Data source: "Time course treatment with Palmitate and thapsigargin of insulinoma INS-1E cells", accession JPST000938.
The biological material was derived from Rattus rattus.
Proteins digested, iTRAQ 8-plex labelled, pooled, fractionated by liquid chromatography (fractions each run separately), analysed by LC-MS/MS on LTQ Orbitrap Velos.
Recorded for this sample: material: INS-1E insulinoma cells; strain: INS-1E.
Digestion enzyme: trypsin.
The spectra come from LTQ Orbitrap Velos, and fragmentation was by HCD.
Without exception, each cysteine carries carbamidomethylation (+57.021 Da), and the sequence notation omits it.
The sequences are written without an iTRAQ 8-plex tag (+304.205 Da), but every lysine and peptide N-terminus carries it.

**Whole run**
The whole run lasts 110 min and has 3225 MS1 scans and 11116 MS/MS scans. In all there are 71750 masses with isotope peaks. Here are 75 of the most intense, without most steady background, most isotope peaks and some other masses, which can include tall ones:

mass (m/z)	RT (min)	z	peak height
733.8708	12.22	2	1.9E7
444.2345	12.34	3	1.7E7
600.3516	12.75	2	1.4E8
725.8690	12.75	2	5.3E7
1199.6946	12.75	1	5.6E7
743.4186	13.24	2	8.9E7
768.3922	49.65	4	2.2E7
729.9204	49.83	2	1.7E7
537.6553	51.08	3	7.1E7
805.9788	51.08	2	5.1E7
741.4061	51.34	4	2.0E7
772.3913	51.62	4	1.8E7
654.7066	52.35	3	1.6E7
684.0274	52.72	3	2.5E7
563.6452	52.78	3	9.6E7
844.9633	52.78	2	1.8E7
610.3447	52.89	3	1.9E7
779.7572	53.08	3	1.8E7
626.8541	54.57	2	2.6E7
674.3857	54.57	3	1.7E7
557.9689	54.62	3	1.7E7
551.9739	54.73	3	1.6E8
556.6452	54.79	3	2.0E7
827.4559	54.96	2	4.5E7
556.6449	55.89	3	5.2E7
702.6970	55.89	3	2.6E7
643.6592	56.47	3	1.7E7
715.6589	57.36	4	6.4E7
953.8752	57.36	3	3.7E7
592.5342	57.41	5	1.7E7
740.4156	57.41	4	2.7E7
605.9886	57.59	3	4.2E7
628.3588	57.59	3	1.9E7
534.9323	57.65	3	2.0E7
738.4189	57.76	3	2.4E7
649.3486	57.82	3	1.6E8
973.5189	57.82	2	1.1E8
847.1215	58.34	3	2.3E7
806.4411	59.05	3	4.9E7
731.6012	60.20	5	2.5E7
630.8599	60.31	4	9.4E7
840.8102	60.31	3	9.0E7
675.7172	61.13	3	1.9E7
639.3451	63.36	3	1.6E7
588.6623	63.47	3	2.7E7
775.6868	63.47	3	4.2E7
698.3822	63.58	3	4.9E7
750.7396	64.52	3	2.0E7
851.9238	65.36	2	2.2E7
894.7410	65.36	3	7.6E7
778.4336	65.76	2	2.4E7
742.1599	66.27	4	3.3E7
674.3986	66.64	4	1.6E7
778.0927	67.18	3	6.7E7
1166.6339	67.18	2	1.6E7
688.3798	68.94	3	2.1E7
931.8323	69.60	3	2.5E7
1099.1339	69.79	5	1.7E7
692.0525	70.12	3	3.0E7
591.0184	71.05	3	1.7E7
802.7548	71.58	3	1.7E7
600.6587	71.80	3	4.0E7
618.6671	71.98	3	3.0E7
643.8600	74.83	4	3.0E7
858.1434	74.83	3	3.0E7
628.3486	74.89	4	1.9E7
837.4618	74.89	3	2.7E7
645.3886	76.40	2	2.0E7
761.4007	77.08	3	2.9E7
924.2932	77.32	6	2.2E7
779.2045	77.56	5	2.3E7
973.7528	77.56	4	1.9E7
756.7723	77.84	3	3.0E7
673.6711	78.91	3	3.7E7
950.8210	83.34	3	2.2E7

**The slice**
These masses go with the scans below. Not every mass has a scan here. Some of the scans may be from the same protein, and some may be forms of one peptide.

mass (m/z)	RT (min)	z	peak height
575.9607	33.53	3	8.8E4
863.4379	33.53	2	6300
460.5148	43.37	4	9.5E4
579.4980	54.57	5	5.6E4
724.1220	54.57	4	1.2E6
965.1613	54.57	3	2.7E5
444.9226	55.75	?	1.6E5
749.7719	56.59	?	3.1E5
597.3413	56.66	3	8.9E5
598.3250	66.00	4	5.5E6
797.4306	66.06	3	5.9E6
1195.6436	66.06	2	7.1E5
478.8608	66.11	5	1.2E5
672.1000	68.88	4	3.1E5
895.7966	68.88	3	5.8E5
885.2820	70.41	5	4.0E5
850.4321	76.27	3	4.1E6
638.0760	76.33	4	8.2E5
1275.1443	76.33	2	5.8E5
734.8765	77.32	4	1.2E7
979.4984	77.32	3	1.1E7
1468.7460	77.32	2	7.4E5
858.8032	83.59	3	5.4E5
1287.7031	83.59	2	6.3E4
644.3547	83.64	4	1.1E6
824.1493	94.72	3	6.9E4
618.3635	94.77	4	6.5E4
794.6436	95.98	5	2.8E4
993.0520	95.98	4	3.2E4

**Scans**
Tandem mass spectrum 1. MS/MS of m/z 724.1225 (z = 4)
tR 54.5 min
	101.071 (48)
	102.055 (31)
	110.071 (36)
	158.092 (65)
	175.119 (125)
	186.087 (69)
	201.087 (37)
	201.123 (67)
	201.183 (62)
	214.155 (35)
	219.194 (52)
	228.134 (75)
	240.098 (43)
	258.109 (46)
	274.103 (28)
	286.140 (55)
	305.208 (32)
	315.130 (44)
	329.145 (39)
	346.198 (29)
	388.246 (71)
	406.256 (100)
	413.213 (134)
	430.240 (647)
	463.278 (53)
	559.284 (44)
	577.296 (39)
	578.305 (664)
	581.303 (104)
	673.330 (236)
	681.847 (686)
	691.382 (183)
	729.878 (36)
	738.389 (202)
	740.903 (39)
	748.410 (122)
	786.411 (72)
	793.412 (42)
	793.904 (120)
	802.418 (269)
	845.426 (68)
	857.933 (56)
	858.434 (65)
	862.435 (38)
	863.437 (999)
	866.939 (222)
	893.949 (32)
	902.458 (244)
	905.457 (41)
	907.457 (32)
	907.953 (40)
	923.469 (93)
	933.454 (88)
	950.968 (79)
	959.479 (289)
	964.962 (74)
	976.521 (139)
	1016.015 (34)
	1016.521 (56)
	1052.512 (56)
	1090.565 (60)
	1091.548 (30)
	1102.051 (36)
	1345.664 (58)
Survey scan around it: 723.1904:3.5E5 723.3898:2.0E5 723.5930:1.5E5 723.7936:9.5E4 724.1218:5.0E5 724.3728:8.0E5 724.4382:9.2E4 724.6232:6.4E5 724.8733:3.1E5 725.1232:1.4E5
Peak assignments: [(175.119, "y1 +R"), (430.240, "y4 +PGT"), (559.284, "y5 +E"), (673.330, "y6 +N"), (786.411, "y7 +L"), (923.469, "y8 +H"), (1052.512, "y9 +E"), (681.847, "y12++ +PGR"), (738.389, "y13++ +L"), (802.418, "y14++ +Q"), (866.939, "y15++ +E"), (902.458, "y16++ +A"), (959.479, "y17++ +N"), (1016.015, "y18++ +I"), (1102.051, "y20++ +GD"), (406.256, "b1 +T"), (463.278, "b2 +G"), (578.305, "b3 +D"), (691.382, "b4 +L"), (748.410, "b5 +G"), (863.437, "b6 +D"), (976.521, "b7 +I"), (1090.565, "b8 +N"), (158.092, "y1-NH3"), (413.213, "y4-NH3"), (905.457, "y8-H2O"), (1345.664, "y12-NH3"), (729.878, "y13-NH3++"), (793.412, "y14-H2O++"), (793.904, "y14-NH3++"), (857.933, "y15-H2O++"), (858.434, "y15-NH3++"), (893.949, "y16-NH3++"), (950.968, "y17-NH3++"), (845.426, "b6-H2O"), (186.087, "int. NA"), (201.087, "int. AE"), (228.134, "int. IN"), (240.098, "int. EQ-H2O"), (258.109, "int. EQ"), (286.140, "int. GDL"), (315.130, "int. NAE"), (329.145, "int. AEQ"), (101.071, "imm(Q)"), (102.055, "imm(E)"), (110.071, "imm(H)"), (305.208, "tag ion"), (1016.521, "y18++ isotope")]
First choice: TGDLGDINAEQLPGREHLNEPGTR
Match confidence: very strong
Also possible: none
Source protein: Phospholipase A-2-activating protein (Plaa, P54319, Rattus norvegicus)

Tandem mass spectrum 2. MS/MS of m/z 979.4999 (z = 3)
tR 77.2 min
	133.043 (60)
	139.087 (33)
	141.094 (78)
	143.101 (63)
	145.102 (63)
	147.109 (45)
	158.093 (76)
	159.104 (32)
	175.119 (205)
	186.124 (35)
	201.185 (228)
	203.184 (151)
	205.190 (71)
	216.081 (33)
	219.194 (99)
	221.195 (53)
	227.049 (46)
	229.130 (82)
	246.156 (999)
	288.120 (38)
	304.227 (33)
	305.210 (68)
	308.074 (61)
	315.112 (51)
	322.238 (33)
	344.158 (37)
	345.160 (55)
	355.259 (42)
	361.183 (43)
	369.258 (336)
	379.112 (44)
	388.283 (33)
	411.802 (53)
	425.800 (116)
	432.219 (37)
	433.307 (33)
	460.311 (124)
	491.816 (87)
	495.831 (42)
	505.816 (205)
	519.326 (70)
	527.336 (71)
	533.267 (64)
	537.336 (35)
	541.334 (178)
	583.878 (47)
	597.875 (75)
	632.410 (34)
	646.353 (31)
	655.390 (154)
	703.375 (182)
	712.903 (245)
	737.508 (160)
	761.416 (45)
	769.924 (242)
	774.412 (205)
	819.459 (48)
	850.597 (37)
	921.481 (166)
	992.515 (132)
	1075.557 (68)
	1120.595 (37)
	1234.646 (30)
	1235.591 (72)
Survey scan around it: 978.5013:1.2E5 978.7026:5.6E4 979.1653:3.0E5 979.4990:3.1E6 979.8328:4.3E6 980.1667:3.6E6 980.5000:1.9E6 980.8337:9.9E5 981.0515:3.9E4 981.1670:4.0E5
Peak assignments: [(175.119, "y1 +R"), (246.156, "y2 +A"), (361.183, "y3 +D"), (432.219, "y4 +A"), (533.267, "y5 +T"), (646.353, "y6 +L"), (703.375, "y7 +G"), (774.412, "y8 +A"), (921.481, "y9 +F"), (992.515, "y10 +A"), (737.508, "b1 +K"), (369.258, "b1++"), (850.597, "b2 +I"), (425.800, "b2++"), (505.816, "b3++ +C"), (541.334, "b4++ +A"), (597.875, "b5++ +L"), (655.390, "b6++ +D"), (712.903, "b7++ +D"), (769.924, "b8++ +N"), (819.459, "b9++ +V"), (158.093, "y1-NH3"), (229.130, "y2-NH3"), (344.158, "y3-NH3"), (1075.557, "y11-CH4SO"), (1235.591, "y12-CH4SO"), (761.416, "b8-NH3++"), (288.120, "int. TAD"), (308.074, "int. CM[Oxidation]"), (345.160, "int. ICA"), (379.112, "int. CM[Oxidation]A"), (133.043, "imm(C(cam))"), (305.210, "tag ion")]
First choice: KICALDDNVCM[Oxidation]AFAGLTADAR
Match confidence: very strong
Also possible: none
Source protein: Proteasome subunit alpha type (rCG_38543, A6KMC6, Rattus norvegicus)

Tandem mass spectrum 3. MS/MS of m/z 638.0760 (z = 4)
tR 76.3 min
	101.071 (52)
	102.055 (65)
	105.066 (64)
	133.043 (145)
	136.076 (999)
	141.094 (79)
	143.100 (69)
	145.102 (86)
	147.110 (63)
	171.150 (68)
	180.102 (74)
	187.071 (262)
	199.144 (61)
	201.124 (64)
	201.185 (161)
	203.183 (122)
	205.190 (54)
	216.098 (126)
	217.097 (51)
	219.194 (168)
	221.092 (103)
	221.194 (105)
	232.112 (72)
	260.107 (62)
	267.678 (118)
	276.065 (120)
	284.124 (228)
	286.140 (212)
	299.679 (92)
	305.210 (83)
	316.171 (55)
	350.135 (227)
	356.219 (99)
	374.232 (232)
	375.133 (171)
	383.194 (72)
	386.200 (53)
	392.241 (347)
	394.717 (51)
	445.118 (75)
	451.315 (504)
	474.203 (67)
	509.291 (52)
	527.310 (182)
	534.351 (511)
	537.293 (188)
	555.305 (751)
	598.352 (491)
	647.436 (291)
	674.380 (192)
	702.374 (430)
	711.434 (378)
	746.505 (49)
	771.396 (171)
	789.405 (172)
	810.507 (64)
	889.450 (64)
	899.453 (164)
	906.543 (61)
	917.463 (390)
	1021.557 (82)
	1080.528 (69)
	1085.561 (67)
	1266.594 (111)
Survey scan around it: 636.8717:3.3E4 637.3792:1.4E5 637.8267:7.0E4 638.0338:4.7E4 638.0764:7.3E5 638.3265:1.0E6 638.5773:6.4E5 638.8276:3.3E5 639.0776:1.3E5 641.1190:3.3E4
Peak assignments: [(451.315, "y1 +K"), (598.352, "y2 +M[Oxidation]"), (299.679, "y2++"), (711.434, "y3 +I"), (356.219, "y3++"), (810.507, "y4 +V"), (1085.561, "y6 +DC"), (392.241, "b1 +S"), (555.305, "b2 +Y"), (702.374, "b3 +F"), (789.405, "b4 +S"), (917.463, "b5 +Q"), (1080.528, "b6 +Y"), (1266.594, "b8 +GE"), (534.351, "y2-CH4SO"), (267.678, "y2-CH4SO++"), (647.436, "y3-CH4SO"), (746.505, "y4-CH4SO"), (906.543, "y5-CH4SO"), (1021.557, "y6-CH4SO"), (537.293, "b2-H2O"), (771.396, "b4-H2O"), (899.453, "b5-H2O"), (527.310, "a2"), (674.380, "a3"), (171.150, "int. VV-CO"), (187.071, "int. GE"), (199.144, "int. VV"), (216.098, "int. SQ"), (221.092, "int. YG"), (232.112, "int. CV-CO"), (260.107, "int. CV"), (276.065, "int. DC"), (286.140, "int. GEV"), (350.135, "int. YGE"), (375.133, "int. VDC"), (474.203, "int. VVDC"), (101.071, "imm(Q)"), (102.055, "imm(E)"), (133.043, "imm(C(cam))"), (136.076, "imm(Y)"), (305.210, "tag ion")]
First choice: SYFSQYGEVVDCVIM[Oxidation]K
Match confidence: very strong
Also possible: none
Source protein: DAZ associated protein 1 (Dazap1, A0A8I6ANV1, Rattus norvegicus)

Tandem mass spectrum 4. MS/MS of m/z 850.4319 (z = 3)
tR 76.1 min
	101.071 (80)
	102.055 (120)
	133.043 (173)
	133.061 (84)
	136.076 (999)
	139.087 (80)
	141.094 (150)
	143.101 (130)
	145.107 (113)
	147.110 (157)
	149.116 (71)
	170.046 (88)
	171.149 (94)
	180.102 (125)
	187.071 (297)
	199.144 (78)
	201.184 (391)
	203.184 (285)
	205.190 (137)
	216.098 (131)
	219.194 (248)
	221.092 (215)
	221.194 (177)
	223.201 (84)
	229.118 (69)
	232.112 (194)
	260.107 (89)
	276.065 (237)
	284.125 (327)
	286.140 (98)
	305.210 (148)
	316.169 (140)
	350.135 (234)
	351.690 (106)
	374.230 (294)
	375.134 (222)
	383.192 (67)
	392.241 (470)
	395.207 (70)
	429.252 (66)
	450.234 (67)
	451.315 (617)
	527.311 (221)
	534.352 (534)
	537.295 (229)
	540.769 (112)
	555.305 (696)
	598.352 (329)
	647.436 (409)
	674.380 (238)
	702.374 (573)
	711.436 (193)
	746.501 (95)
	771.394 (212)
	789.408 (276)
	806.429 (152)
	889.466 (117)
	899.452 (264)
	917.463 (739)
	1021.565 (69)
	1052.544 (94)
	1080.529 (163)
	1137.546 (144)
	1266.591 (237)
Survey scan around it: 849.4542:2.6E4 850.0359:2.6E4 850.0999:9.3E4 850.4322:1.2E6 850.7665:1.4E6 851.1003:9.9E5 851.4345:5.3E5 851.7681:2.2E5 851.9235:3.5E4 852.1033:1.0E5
Same neutral mass as scan 3, at another charge and at about the same time. Shared peaks include scan 3's b3, b4, b5, b6, b8, y1, y2 and y3.
Peak assignments: [(451.315, "y1 +K"), (598.352, "y2 +M[Oxidation]"), (711.436, "y3 +I"), (392.241, "b1 +S"), (555.305, "b2 +Y"), (702.374, "b3 +F"), (789.408, "b4 +S"), (917.463, "b5 +Q"), (1080.529, "b6 +Y"), (1137.546, "b7 +G"), (1266.591, "b8 +E"), (534.352, "y2-CH4SO"), (647.436, "y3-CH4SO"), (746.501, "y4-CH4SO"), (1021.565, "y6-CH4SO"), (537.295, "b2-H2O"), (771.394, "b4-H2O"), (899.452, "b5-H2O"), (527.311, "a2"), (674.380, "a3"), (889.466, "a5"), (1052.544, "a6"), (171.149, "int. VV-CO"), (187.071, "int. GE"), (199.144, "int. VV"), (216.098, "int. SQ"), (221.092, "int. YG"), (229.118, "int. EV"), (232.112, "int. CV-CO"), (260.107, "int. CV"), (276.065, "int. DC"), (286.140, "int. GEV"), (350.135, "int. YGE"), (375.134, "int. VDC"), (101.071, "imm(Q)"), (102.055, "imm(E)"), (133.043, "imm(C(cam))"), (136.076, "imm(Y)"), (305.210, "tag ion")]
First choice: SYFSQYGEVVDCVIM[Oxidation]K
Match confidence: very strong
Also possible: none
Source protein: DAZ associated protein 1 (Dazap1, A0A8I6ANV1, Rattus norvegicus)

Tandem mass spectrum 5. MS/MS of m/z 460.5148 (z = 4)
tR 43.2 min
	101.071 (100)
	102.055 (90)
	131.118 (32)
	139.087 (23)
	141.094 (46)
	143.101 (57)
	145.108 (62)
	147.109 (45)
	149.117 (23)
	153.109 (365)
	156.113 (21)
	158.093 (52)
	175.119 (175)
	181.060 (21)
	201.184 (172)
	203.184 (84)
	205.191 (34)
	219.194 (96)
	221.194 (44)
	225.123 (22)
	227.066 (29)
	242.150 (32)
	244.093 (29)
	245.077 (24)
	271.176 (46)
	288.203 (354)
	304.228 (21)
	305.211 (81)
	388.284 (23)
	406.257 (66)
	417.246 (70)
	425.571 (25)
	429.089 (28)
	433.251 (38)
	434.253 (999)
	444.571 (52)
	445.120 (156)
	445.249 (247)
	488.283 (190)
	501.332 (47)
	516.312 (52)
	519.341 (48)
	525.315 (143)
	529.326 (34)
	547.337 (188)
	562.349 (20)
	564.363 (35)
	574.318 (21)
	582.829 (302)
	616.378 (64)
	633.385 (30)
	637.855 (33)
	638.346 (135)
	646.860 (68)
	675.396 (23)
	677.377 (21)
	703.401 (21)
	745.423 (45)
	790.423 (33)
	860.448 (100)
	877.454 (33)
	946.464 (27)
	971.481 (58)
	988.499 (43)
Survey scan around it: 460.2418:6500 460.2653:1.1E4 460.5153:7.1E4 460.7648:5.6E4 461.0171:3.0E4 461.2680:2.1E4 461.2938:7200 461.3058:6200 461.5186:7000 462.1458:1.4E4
Peak assignments: [(175.119, "y1 +R"), (288.203, "y2 +L"), (417.246, "y3 +E"), (488.283, "y4 +A"), (525.315, "y6++ +EK"), (582.829, "y7++ +D"), (646.860, "y8++ +Q"), (703.401, "y9++ +L"), (434.253, "b1 +E"), (547.337, "b2 +L"), (675.396, "b3 +Q"), (790.423, "b4 +D"), (158.093, "y1-NH3"), (271.176, "y2-NH3"), (516.312, "y6-H2O++"), (574.318, "y7-NH3++"), (637.855, "y8-H2O++"), (638.346, "y8-NH3++"), (529.326, "b2-H2O"), (406.257, "a1"), (519.341, "a2"), (227.066, "int. DE-H2O"), (242.150, "int. LQ"), (244.093, "int. QD"), (245.077, "int. DE"), (562.349, "int. EK"), (633.385, "int. EKA"), (677.377, "int. DEK"), (101.071, "imm(Q)"), (102.055, "imm(E)"), (305.211, "tag ion")]
First choice: ELQDEKAELR
Match confidence: very strong
Also possible: none
Source protein: RUN and FYVE domain-containing protein 1 (Rufy1, F1LR42, Rattus norvegicus)

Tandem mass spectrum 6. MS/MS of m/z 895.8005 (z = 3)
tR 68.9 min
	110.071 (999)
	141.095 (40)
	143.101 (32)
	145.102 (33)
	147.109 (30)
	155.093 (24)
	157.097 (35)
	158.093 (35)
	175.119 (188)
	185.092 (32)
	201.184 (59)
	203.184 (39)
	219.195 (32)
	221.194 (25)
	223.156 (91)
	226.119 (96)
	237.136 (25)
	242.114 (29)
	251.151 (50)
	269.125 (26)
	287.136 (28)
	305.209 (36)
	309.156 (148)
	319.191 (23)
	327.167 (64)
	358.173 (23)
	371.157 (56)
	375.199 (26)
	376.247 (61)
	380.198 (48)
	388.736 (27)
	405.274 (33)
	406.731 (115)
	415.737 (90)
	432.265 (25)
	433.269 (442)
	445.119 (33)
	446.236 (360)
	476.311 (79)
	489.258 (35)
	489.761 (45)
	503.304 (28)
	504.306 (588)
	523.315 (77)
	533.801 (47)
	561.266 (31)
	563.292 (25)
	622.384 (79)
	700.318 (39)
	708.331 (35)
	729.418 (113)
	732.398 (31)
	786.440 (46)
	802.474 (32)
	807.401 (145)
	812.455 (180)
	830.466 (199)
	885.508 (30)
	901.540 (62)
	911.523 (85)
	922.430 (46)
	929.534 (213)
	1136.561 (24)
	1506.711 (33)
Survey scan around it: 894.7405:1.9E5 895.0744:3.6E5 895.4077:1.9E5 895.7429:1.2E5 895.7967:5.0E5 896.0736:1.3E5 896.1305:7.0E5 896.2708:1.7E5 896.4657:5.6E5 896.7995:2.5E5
Peak assignments: [(175.119, "y1 +R"), (375.199, "y3 +AE"), (446.236, "y4 +A"), (561.266, "y5 +D"), (708.331, "y6 +F"), (807.401, "y7 +V"), (922.430, "y8 +D"), (1136.561, "y10 +TL"), (1506.711, "y14"), (433.269, "b1 +Q"), (504.306, "b2 +A"), (729.418, "b4 +PQ"), (830.466, "b5 +T"), (929.534, "b6 +V"), (533.801, "b7++ +H"), (158.093, "y1-NH3"), (287.136, "y2-NH3"), (358.173, "y3-NH3"), (812.455, "b5-H2O"), (911.523, "b6-H2O"), (405.274, "a1"), (476.311, "a2"), (802.474, "a5"), (901.540, "a6"), (157.097, "int. PS-CO"), (185.092, "int. PS"), (223.156, "int. HL-CO"), (226.119, "int. PQ"), (237.136, "int. VH"), (242.114, "int. PSG"), (251.151, "int. HL"), (309.156, "int. PQT-H2O"), (327.167, "int. PQT"), (371.157, "int. PSGE"), (563.292, "int. PQTVH"), (110.071, "imm(H)"), (305.209, "tag ion")]
First choice: QAPQTVHLPSGETLDVFDAAER
Match confidence: very strong
Also possible: none
Source protein: Cytoplasmic aconitate hydratase (Aco1, Q63270, Rattus norvegicus)

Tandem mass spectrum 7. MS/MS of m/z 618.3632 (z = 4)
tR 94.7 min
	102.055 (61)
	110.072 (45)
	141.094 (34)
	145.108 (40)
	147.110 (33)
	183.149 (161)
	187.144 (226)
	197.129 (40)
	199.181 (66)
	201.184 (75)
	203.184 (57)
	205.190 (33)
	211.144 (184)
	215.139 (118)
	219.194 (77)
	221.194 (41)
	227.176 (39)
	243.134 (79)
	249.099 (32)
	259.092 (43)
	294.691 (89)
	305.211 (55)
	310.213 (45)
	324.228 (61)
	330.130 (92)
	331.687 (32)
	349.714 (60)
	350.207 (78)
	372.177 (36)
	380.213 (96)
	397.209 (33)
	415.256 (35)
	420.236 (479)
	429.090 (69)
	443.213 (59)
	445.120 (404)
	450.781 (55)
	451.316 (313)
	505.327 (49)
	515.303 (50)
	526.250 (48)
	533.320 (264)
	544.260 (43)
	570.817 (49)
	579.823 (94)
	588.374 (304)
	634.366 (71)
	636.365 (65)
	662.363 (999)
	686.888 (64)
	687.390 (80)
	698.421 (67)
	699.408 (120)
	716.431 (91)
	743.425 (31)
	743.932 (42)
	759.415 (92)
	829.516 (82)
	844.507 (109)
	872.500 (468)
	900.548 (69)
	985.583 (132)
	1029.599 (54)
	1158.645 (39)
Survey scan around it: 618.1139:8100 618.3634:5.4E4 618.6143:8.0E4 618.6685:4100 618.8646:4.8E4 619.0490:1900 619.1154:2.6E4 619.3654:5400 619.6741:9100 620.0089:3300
Peak assignments: [(451.316, "y1 +K"), (588.374, "y2 +H"), (294.691, "y2++"), (716.431, "y3 +Q"), (829.516, "y4 +I"), (415.256, "y4++"), (900.548, "y5 +A"), (450.781, "y5++"), (1029.599, "y6 +E"), (515.303, "y6++"), (1158.645, "y7 +E"), (579.823, "y7++"), (636.365, "y8++ +I"), (686.888, "y9++ +T"), (743.425, "y10++ +L"), (420.236, "b1 +D"), (533.320, "b2 +L"), (662.363, "b3 +E"), (759.415, "b4 +P"), (872.500, "b5 +L"), (985.583, "b6 +I"), (698.421, "y3-H2O"), (699.408, "y3-NH3"), (350.207, "y3-NH3++"), (570.817, "y7-H2O++"), (505.327, "a2"), (634.366, "a3"), (844.507, "a5"), (183.149, "int. PL-CO"), (187.144, "int. LT-CO"), (197.129, "int. LT-H2O"), (199.181, "int. LI-CO"), (211.144, "int. PL"), (215.139, "int. LT"), (227.176, "int. LI"), (243.134, "int. LE"), (259.092, "int. EE"), (324.228, "int. PLI"), (330.130, "int. EEA"), (372.177, "int. IEE"), (443.213, "int. IEEA"), (102.055, "imm(E)"), (110.072, "imm(H)"), (305.211, "tag ion"), (687.390, "y9++ isotope"), (743.932, "y10++ isotope")]
First choice: DLEPLILTIEEAIQHK
Match confidence: very strong
Also possible: none
Source protein: Aldehyde oxidase 1 (Aox1, Q9Z0U5, Rattus norvegicus)

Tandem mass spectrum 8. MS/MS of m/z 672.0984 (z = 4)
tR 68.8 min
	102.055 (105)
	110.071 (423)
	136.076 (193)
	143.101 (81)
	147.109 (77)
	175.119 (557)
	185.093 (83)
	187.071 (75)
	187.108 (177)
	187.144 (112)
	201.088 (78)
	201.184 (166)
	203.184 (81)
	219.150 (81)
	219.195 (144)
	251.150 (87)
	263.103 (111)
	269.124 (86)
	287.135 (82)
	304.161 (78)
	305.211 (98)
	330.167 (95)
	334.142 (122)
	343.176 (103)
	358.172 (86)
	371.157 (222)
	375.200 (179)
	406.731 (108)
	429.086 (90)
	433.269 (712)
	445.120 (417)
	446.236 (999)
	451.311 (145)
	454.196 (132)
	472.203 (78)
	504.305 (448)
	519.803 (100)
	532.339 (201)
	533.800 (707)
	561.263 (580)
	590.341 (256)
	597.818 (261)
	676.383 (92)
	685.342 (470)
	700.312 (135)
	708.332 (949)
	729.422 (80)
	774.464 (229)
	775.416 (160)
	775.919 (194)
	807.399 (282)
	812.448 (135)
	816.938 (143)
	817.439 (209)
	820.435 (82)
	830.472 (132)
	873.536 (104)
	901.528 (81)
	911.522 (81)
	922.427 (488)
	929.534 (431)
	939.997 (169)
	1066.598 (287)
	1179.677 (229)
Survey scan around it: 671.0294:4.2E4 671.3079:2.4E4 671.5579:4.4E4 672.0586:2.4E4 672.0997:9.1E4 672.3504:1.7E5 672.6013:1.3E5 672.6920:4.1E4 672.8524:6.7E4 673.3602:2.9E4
The same neutral mass as scan 6, in a different charge state and at about the same time. Shared peaks include scan 6's b7++, y1, y3, y4, y5, y6, y7 and y8.
Peak assignments: [(175.119, "y1 +R"), (304.161, "y2 +E"), (375.200, "y3 +A"), (446.236, "y4 +A"), (561.263, "y5 +D"), (708.332, "y6 +F"), (807.399, "y7 +V"), (922.427, "y8 +D"), (433.269, "b1 +Q"), (504.305, "b2 +A"), (729.422, "b4 +PQ"), (830.472, "b5 +T"), (929.534, "b6 +V"), (1066.598, "b7 +H"), (533.800, "b7++"), (1179.677, "b8 +L"), (590.341, "b8++"), (775.416, "b12++"), (939.997, "b15++ +TLD"), (287.135, "y2-NH3"), (358.172, "y3-NH3"), (812.448, "b5-H2O"), (911.522, "b6-H2O"), (816.938, "b13-H2O++"), (817.439, "b13-NH3++"), (185.093, "int. PS"), (187.071, "int. GE"), (201.088, "int. AE"), (251.150, "int. HL"), (263.103, "int. FD"), (330.167, "int. TLD"), (334.142, "int. FDA"), (371.157, "int. PSGE"), (472.203, "int. PSGET"), (676.383, "int. PQTVHL"), (102.055, "imm(E)"), (110.071, "imm(H)"), (305.211, "tag ion"), (775.919, "b12++ isotope")]
First choice: QAPQTVHLPSGETLDVFDAAER
Match confidence: very strong
Also possible: none
Source protein: Cytoplasmic aconitate hydratase (Aco1, Q63270, Rattus norvegicus)

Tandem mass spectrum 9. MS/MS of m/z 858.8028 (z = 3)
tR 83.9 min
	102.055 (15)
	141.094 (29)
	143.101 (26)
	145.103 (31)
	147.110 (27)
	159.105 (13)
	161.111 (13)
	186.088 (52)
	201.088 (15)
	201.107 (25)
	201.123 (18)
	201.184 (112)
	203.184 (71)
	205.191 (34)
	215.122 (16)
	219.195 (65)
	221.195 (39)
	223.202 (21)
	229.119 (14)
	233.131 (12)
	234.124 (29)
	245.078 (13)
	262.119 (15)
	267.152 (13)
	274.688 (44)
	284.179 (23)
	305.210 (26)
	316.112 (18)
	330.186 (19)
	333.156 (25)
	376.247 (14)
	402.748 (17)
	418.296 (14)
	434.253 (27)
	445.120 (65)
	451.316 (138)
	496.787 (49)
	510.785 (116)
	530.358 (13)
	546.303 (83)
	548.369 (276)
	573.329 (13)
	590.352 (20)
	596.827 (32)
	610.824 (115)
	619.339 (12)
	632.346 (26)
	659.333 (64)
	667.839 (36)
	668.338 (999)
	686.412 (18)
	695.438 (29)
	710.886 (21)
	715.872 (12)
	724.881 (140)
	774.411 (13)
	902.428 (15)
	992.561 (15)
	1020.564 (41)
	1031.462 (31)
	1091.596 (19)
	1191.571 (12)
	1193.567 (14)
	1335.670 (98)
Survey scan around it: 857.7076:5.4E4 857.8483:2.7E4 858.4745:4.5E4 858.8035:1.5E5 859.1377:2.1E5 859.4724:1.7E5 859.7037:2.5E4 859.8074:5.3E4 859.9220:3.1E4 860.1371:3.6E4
Peak assignments: [(451.316, "y1 +K"), (548.369, "y2 +P"), (274.688, "y2++"), (695.438, "y3 +F"), (434.253, "b1 +E"), (590.352, "b2 +R"), (402.748, "b4++ +IT"), (1020.564, "b6 +SE"), (510.785, "b6++"), (1091.596, "b7 +A"), (546.303, "b7++"), (610.824, "b8++ +E"), (1335.670, "b9 +D"), (668.338, "b9++"), (724.881, "b10++ +L"), (774.411, "b11++ +V"), (530.358, "y2-H2O"), (573.329, "b2-NH3"), (686.412, "b3-NH3"), (659.333, "b9-H2O++"), (715.872, "b10-H2O++"), (992.561, "a6"), (186.088, "int. AN"), (201.088, "int. EA"), (201.123, "int. DL-CO"), (229.119, "int. DL"), (234.124, "int. NF-CO"), (245.078, "int. ED"), (262.119, "int. NF"), (316.112, "int. AED"), (333.156, "int. ANF"), (102.055, "imm(E)"), (305.210, "tag ion")]
First choice: ERITSEAEDLVANFFPK
Match confidence: very strong
Also possible: none
Source protein: Proteasome activator complex subunit 3 (Psme3, F7EVD4, Rattus norvegicus)

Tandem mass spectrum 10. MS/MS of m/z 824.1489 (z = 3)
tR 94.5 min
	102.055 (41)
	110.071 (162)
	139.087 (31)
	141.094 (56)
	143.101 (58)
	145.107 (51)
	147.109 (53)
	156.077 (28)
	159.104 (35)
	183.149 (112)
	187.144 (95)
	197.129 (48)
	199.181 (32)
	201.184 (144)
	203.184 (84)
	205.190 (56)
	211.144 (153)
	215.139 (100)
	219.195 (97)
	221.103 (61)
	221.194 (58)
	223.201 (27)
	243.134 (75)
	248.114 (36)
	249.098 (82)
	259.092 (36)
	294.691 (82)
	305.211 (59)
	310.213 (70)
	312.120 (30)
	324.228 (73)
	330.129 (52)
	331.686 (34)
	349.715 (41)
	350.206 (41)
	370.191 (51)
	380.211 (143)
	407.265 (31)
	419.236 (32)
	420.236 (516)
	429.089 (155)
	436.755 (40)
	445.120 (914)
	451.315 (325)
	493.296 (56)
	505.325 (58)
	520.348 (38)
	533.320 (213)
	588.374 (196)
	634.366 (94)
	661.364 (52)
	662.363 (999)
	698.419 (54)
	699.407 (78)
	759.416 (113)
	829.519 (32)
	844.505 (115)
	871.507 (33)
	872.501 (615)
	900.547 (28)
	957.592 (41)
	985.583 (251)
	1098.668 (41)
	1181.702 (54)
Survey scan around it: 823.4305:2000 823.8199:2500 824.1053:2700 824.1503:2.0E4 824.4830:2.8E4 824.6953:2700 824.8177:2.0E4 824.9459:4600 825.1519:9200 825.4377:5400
The same neutral mass as scan 7, in a different charge state and at about the same time. Recurring here: that scan's b4, b5, b6, y1, y2, y2++, y4 and y5.
Peak assignments: [(451.315, "y1 +K"), (588.374, "y2 +H"), (294.691, "y2++"), (829.519, "y4 +IQ"), (900.547, "y5 +A"), (420.236, "b1 +D"), (533.320, "b2 +L"), (662.363, "b3 +E"), (759.416, "b4 +P"), (872.501, "b5 +L"), (985.583, "b6 +I"), (1098.668, "b7 +L"), (698.419, "y3-H2O"), (699.407, "y3-NH3"), (350.206, "y3-NH3++"), (1181.702, "b8-H2O"), (505.325, "a2"), (634.366, "a3"), (844.505, "a5"), (957.592, "a6"), (183.149, "int. PL-CO"), (187.144, "int. LT-CO"), (197.129, "int. LT-H2O"), (211.144, "int. PL"), (215.139, "int. LT"), (243.134, "int. LE"), (259.092, "int. EE"), (312.120, "int. EEA-H2O"), (324.228, "int. PLI"), (330.129, "int. EEA"), (102.055, "imm(E)"), (110.071, "imm(H)"), (305.211, "tag ion")]
First choice: DLEPLILTIEEAIQHK
Match confidence: very strong
Also possible: none
Source protein: Aldehyde oxidase 1 (Aox1, Q9Z0U5, Rattus norvegicus)

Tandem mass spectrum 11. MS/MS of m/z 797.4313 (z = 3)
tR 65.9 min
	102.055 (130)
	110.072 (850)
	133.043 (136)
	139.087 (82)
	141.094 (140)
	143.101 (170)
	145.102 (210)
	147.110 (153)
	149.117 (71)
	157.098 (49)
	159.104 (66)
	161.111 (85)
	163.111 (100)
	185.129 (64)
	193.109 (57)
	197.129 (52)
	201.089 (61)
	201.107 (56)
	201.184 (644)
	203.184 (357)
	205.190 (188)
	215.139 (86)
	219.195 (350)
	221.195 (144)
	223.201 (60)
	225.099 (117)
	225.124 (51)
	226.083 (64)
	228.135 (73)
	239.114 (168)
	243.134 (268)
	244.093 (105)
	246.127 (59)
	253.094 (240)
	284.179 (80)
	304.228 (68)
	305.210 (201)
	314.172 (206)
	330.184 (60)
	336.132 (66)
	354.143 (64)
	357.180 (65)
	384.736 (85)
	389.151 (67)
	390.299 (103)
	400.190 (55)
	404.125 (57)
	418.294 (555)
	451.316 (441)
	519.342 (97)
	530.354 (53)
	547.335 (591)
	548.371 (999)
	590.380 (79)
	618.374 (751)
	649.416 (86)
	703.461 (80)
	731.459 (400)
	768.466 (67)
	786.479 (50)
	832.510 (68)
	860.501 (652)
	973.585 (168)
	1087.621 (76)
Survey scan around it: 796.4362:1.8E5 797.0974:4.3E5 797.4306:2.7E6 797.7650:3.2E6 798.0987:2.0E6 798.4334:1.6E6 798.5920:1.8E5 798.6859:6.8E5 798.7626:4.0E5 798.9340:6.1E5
Peak assignments: [(451.316, "y1 +K"), (548.371, "y2 +P"), (649.416, "y3 +T"), (786.479, "y4 +H"), (418.294, "b1 +L"), (547.335, "b2 +E"), (618.374, "b3 +A"), (731.459, "b4 +L"), (860.501, "b5 +E"), (973.585, "b6 +L"), (1087.621, "b7 +N"), (530.354, "y2-H2O"), (768.466, "y4-H2O"), (384.736, "y4-H2O++"), (390.299, "a1"), (519.342, "a2"), (590.380, "a3"), (703.461, "a4"), (832.510, "a5"), (185.129, "int. AL"), (201.089, "int. EA"), (215.139, "int. LE-CO"), (225.099, "int. DH-CO"), (225.124, "int. LE-H2O"), (226.083, "int. NE-H2O"), (228.135, "int. LN"), (239.114, "int. HT"), (243.134, "int. LE"), (244.093, "int. NE"), (253.094, "int. DH"), (314.172, "int. EAL"), (336.132, "int. DHT-H2O"), (354.143, "int. DHT"), (357.180, "int. ELN"), (389.151, "int. CID"), (404.125, "int. NEC"), (102.055, "imm(E)"), (110.072, "imm(H)"), (133.043, "imm(C(cam))"), (305.210, "tag ion")]
First choice: LEALELNECIDHTPK
Match confidence: very strong
Also possible: none
Source protein: Glutathione S-transferase omega-1 (Gsto1, Q9Z339, Rattus norvegicus)

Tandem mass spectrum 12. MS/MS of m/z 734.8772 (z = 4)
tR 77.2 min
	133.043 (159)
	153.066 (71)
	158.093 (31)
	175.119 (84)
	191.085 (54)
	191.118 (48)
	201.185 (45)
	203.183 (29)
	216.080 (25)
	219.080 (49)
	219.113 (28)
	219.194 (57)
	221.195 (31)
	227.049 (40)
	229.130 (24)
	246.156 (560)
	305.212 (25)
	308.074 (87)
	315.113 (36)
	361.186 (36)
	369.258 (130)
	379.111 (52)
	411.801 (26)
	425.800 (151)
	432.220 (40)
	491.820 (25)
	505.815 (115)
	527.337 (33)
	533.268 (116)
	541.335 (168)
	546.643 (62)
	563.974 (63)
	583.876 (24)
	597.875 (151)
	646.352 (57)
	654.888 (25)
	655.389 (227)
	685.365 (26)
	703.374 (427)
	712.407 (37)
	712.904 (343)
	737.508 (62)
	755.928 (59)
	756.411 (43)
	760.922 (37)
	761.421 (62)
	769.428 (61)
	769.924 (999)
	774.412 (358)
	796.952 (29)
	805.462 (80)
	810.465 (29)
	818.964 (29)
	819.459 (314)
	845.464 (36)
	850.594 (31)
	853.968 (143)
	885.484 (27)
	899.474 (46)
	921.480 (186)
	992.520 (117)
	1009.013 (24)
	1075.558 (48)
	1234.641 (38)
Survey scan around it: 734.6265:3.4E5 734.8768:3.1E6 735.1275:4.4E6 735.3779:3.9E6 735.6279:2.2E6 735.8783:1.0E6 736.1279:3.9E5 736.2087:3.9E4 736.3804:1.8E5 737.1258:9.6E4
The same neutral mass as scan 2, in a different charge state and at about the same time. Shared peaks include that scan's y3, y4, y5, y6, y7, y8, y9 and y10.
Peak assignments: [(175.119, "y1 +R"), (246.156, "y2 +A"), (361.186, "y3 +D"), (432.220, "y4 +A"), (533.268, "y5 +T"), (646.352, "y6 +L"), (703.374, "y7 +G"), (774.412, "y8 +A"), (921.480, "y9 +F"), (992.520, "y10 +A"), (737.508, "b1 +K"), (369.258, "b1++"), (850.594, "b2 +I"), (425.800, "b2++"), (505.815, "b3++ +C"), (541.335, "b4++ +A"), (597.875, "b5++ +L"), (655.389, "b6++ +D"), (712.904, "b7++ +D"), (769.924, "b8++ +N"), (819.459, "b9++ +V"), (899.474, "b10++ +C"), (158.093, "y1-NH3"), (229.130, "y2-NH3"), (685.365, "y7-H2O"), (756.411, "y8-H2O"), (1075.558, "y11-CH4SO"), (760.922, "b8-H2O++"), (761.421, "b8-NH3++"), (810.465, "b9-H2O++"), (191.085, "int. M[Oxidation]A-CO"), (191.118, "int. AF-CO"), (219.080, "int. M[Oxidation]A"), (219.113, "int. AF"), (308.074, "int. CM[Oxidation]"), (379.111, "int. CM[Oxidation]A"), (133.043, "imm(C(cam))"), (305.212, "tag ion")]
First choice: KICALDDNVCM[Oxidation]AFAGLTADAR
Match confidence: very strong
Also possible: none
Source protein: Proteasome subunit alpha type (rCG_38543, A6KMC6, Rattus norvegicus)

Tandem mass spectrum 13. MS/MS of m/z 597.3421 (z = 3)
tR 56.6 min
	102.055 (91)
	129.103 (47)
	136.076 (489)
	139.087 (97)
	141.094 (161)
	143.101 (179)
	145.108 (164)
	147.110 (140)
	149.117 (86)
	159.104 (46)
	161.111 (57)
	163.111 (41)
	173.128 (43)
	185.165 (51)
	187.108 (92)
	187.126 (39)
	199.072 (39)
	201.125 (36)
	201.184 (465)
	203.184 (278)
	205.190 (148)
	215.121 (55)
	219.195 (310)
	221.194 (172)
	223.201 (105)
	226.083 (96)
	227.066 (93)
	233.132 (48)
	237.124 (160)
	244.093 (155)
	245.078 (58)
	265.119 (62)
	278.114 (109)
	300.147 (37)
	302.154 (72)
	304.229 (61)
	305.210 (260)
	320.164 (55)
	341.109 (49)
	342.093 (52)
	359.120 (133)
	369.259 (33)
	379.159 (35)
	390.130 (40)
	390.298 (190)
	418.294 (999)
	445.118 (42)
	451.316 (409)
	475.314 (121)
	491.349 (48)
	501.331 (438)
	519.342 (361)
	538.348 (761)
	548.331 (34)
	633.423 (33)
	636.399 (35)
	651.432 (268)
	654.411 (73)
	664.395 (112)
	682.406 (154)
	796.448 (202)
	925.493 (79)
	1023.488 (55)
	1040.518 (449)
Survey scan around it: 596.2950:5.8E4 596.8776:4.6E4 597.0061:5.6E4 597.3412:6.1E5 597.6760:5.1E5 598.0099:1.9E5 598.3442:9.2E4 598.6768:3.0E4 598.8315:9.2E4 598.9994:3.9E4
Peak assignments: [(451.316, "y1 +K"), (538.348, "y2 +S"), (651.432, "y3 +L"), (418.294, "b1 +I"), (519.342, "b2 +T"), (682.406, "b3 +Y"), (796.448, "b4 +N"), (925.493, "b5 +E"), (1040.518, "b6 +D"), (633.423, "y3-H2O"), (501.331, "b2-H2O"), (664.395, "b3-H2O"), (1023.488, "b6-NH3"), (390.298, "a1"), (491.349, "a2"), (654.411, "a3"), (173.128, "int. LS-CO"), (201.125, "int. LS"), (226.083, "int. NE-H2O"), (227.066, "int. ED-H2O"), (237.124, "int. TY-CO"), (244.093, "int. NE"), (245.078, "int. ED"), (265.119, "int. TY"), (278.114, "int. YN"), (341.109, "int. NED-H2O"), (359.120, "int. NED"), (379.159, "int. TYN"), (102.055, "imm(E)"), (136.076, "imm(Y)"), (305.210, "tag ion")]
First choice: ITYNEDVLSK
Match confidence: very strong
Also possible: none
Source protein: E3 ubiquitin-protein ligase ZNRF2 (Znrf2, M0RBD9, Rattus norvegicus)

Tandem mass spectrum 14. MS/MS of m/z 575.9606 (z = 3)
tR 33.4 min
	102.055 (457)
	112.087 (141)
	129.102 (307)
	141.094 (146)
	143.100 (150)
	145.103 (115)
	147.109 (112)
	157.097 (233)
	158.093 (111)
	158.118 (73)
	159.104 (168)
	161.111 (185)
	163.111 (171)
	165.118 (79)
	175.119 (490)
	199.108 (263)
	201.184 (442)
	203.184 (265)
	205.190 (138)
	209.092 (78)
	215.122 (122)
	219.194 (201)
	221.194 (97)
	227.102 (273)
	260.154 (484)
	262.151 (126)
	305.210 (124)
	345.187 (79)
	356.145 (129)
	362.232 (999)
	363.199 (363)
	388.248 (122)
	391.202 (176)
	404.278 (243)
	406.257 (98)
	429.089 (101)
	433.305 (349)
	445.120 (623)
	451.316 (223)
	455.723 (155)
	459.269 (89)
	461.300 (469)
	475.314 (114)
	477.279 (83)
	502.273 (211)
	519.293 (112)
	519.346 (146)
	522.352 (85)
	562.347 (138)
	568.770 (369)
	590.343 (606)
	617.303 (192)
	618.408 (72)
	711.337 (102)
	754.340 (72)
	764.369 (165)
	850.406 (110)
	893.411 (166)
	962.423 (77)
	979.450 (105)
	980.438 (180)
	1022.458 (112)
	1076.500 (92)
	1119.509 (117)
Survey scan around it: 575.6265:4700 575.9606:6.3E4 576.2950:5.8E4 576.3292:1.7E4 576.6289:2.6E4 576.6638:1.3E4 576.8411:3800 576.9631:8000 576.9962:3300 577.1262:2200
Peak assignments: [(175.119, "y1 +R"), (262.151, "y2 +S"), (363.199, "y3 +T"), (260.154, "y4++ +R"), (391.202, "y6++ +FD"), (455.723, "y7++ +E"), (568.770, "y9++ +PE"), (362.232, "b1 +G"), (461.300, "b2 +V"), (590.343, "b3 +E"), (158.093, "y1-NH3"), (345.187, "y3-H2O"), (502.273, "y4-NH3"), (617.303, "y5-NH3"), (764.369, "y6-NH3"), (893.411, "y7-NH3"), (1022.458, "y8-NH3"), (1119.509, "y9-NH3"), (433.305, "a2"), (562.347, "a3"), (199.108, "int. EP-CO"), (209.092, "int. EP-H2O"), (227.102, "int. EP"), (356.145, "int. EPE"), (102.055, "imm(E)"), (112.087, "imm(R-NH3)"), (305.210, "tag ion")]
First choice: GVEPEEFDRTSR
Match confidence: very strong
Also possible: none
Source protein: PHD finger protein 24 (Phf24, A0A8I6GMB9, Rattus norvegicus)

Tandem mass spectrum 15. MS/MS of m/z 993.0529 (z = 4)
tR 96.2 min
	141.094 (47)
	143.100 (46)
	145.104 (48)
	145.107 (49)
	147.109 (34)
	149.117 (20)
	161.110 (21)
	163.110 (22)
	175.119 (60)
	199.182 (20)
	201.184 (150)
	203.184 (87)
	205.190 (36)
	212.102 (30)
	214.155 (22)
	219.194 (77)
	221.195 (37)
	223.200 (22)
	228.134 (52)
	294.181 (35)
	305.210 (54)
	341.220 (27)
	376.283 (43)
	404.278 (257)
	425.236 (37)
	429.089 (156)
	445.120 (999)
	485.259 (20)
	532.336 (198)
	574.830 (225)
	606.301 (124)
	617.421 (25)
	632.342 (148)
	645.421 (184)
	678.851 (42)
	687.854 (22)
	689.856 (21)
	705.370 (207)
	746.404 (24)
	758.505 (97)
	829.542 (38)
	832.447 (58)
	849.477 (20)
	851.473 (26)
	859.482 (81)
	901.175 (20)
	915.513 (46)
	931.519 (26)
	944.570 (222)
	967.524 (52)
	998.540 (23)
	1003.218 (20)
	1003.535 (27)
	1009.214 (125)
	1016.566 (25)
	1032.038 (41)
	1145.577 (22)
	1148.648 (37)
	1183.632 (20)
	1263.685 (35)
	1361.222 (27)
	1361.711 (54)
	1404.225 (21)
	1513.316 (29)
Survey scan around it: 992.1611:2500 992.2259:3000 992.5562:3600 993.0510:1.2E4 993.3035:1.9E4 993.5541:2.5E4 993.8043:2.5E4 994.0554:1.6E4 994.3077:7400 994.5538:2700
Peak assignments: [(175.119, "y1 +R"), (849.477, "y7"), (425.236, "y7++"), (1148.648, "y10 +SLV"), (574.830, "y10++"), (1263.685, "y11 +D"), (632.342, "y11++"), (689.856, "y12++ +D"), (746.404, "y13++ +L"), (859.482, "y15++ +LL"), (967.524, "y17++ +TD"), (1032.038, "y18++ +E"), (851.473, "y20+++ +GK"), (1513.316, "y25++"), (1009.214, "y25+++"), (404.278, "b1 +V"), (532.336, "b2 +Q"), (645.421, "b3 +L"), (758.505, "b4 +L"), (829.542, "b5 +A"), (944.570, "b6 +D"), (485.259, "y4-NH3"), (931.519, "y8-NH3"), (376.283, "a1"), (617.421, "a3"), (305.210, "tag ion")]
First choice: VQLLADPTGAFGKETDLLLDDSLVSLFGNRR
Match confidence: very strong
Also possible: none
Source protein: Peroxiredoxin-5, mitochondrial (Prdx5, Q9R063, Rattus norvegicus)

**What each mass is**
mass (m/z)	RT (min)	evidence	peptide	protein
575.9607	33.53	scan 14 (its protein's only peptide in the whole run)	GVEPEEFDRTSR	Phf24 (rests on one peptide)
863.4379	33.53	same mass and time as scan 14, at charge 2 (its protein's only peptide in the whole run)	GVEPEEFDRTSR	Phf24 (rests on one peptide)
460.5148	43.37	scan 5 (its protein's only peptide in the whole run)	ELQDEKAELR	Rufy1 (rests on one peptide)
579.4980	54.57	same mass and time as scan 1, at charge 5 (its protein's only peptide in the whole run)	TGDLGDINAEQLPGREHLNEPGTR	Plaa (rests on one peptide)
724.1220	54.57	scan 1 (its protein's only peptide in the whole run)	TGDLGDINAEQLPGREHLNEPGTR	Plaa (rests on one peptide)
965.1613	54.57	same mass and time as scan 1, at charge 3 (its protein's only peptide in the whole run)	TGDLGDINAEQLPGREHLNEPGTR	Plaa (rests on one peptide)
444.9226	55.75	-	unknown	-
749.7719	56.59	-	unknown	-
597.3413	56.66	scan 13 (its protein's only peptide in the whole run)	ITYNEDVLSK	Znrf2 (rests on one peptide)
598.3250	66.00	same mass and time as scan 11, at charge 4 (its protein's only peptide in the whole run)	LEALELNECIDHTPK	Gsto1 (rests on one peptide)
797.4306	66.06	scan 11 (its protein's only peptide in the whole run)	LEALELNECIDHTPK	Gsto1 (rests on one peptide)
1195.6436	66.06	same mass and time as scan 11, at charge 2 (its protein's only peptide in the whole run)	LEALELNECIDHTPK	Gsto1 (rests on one peptide)
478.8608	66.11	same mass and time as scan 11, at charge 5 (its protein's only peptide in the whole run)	LEALELNECIDHTPK	Gsto1 (rests on one peptide)
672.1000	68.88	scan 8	QAPQTVHLPSGETLDVFDAAER	Aco1
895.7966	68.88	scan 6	QAPQTVHLPSGETLDVFDAAER	Aco1
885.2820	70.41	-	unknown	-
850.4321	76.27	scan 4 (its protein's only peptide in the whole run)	SYFSQYGEVVDCVIM[Oxidation]K	Dazap1 (rests on one peptide)
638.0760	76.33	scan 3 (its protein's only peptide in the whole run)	SYFSQYGEVVDCVIM[Oxidation]K	Dazap1 (rests on one peptide)
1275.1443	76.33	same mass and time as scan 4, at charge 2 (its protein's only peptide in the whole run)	SYFSQYGEVVDCVIM[Oxidation]K	Dazap1 (rests on one peptide)
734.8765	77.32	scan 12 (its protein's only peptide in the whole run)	KICALDDNVCM[Oxidation]AFAGLTADAR	Proteasome subunit alpha type (A6KMC6) (rests on one peptide)
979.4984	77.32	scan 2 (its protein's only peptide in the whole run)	KICALDDNVCM[Oxidation]AFAGLTADAR	Proteasome subunit alpha type (A6KMC6) (rests on one peptide)
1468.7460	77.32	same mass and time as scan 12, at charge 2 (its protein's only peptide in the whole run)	KICALDDNVCM[Oxidation]AFAGLTADAR	Proteasome subunit alpha type (A6KMC6) (rests on one peptide)
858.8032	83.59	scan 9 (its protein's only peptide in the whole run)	ERITSEAEDLVANFFPK	Psme3 (rests on one peptide)
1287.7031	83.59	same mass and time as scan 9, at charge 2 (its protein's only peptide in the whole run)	ERITSEAEDLVANFFPK	Psme3 (rests on one peptide)
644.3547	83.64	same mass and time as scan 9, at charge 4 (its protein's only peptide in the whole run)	ERITSEAEDLVANFFPK	Psme3 (rests on one peptide)
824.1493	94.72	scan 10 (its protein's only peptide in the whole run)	DLEPLILTIEEAIQHK	Aox1 (rests on one peptide)
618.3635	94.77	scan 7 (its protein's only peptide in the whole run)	DLEPLILTIEEAIQHK	Aox1 (rests on one peptide)
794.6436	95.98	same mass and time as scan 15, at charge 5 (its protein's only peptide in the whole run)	VQLLADPTGAFGKETDLLLDDSLVSLFGNRR	Prdx5 (rests on one peptide)
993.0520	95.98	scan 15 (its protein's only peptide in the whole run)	VQLLADPTGAFGKETDLLLDDSLVSLFGNRR	Prdx5 (rests on one peptide)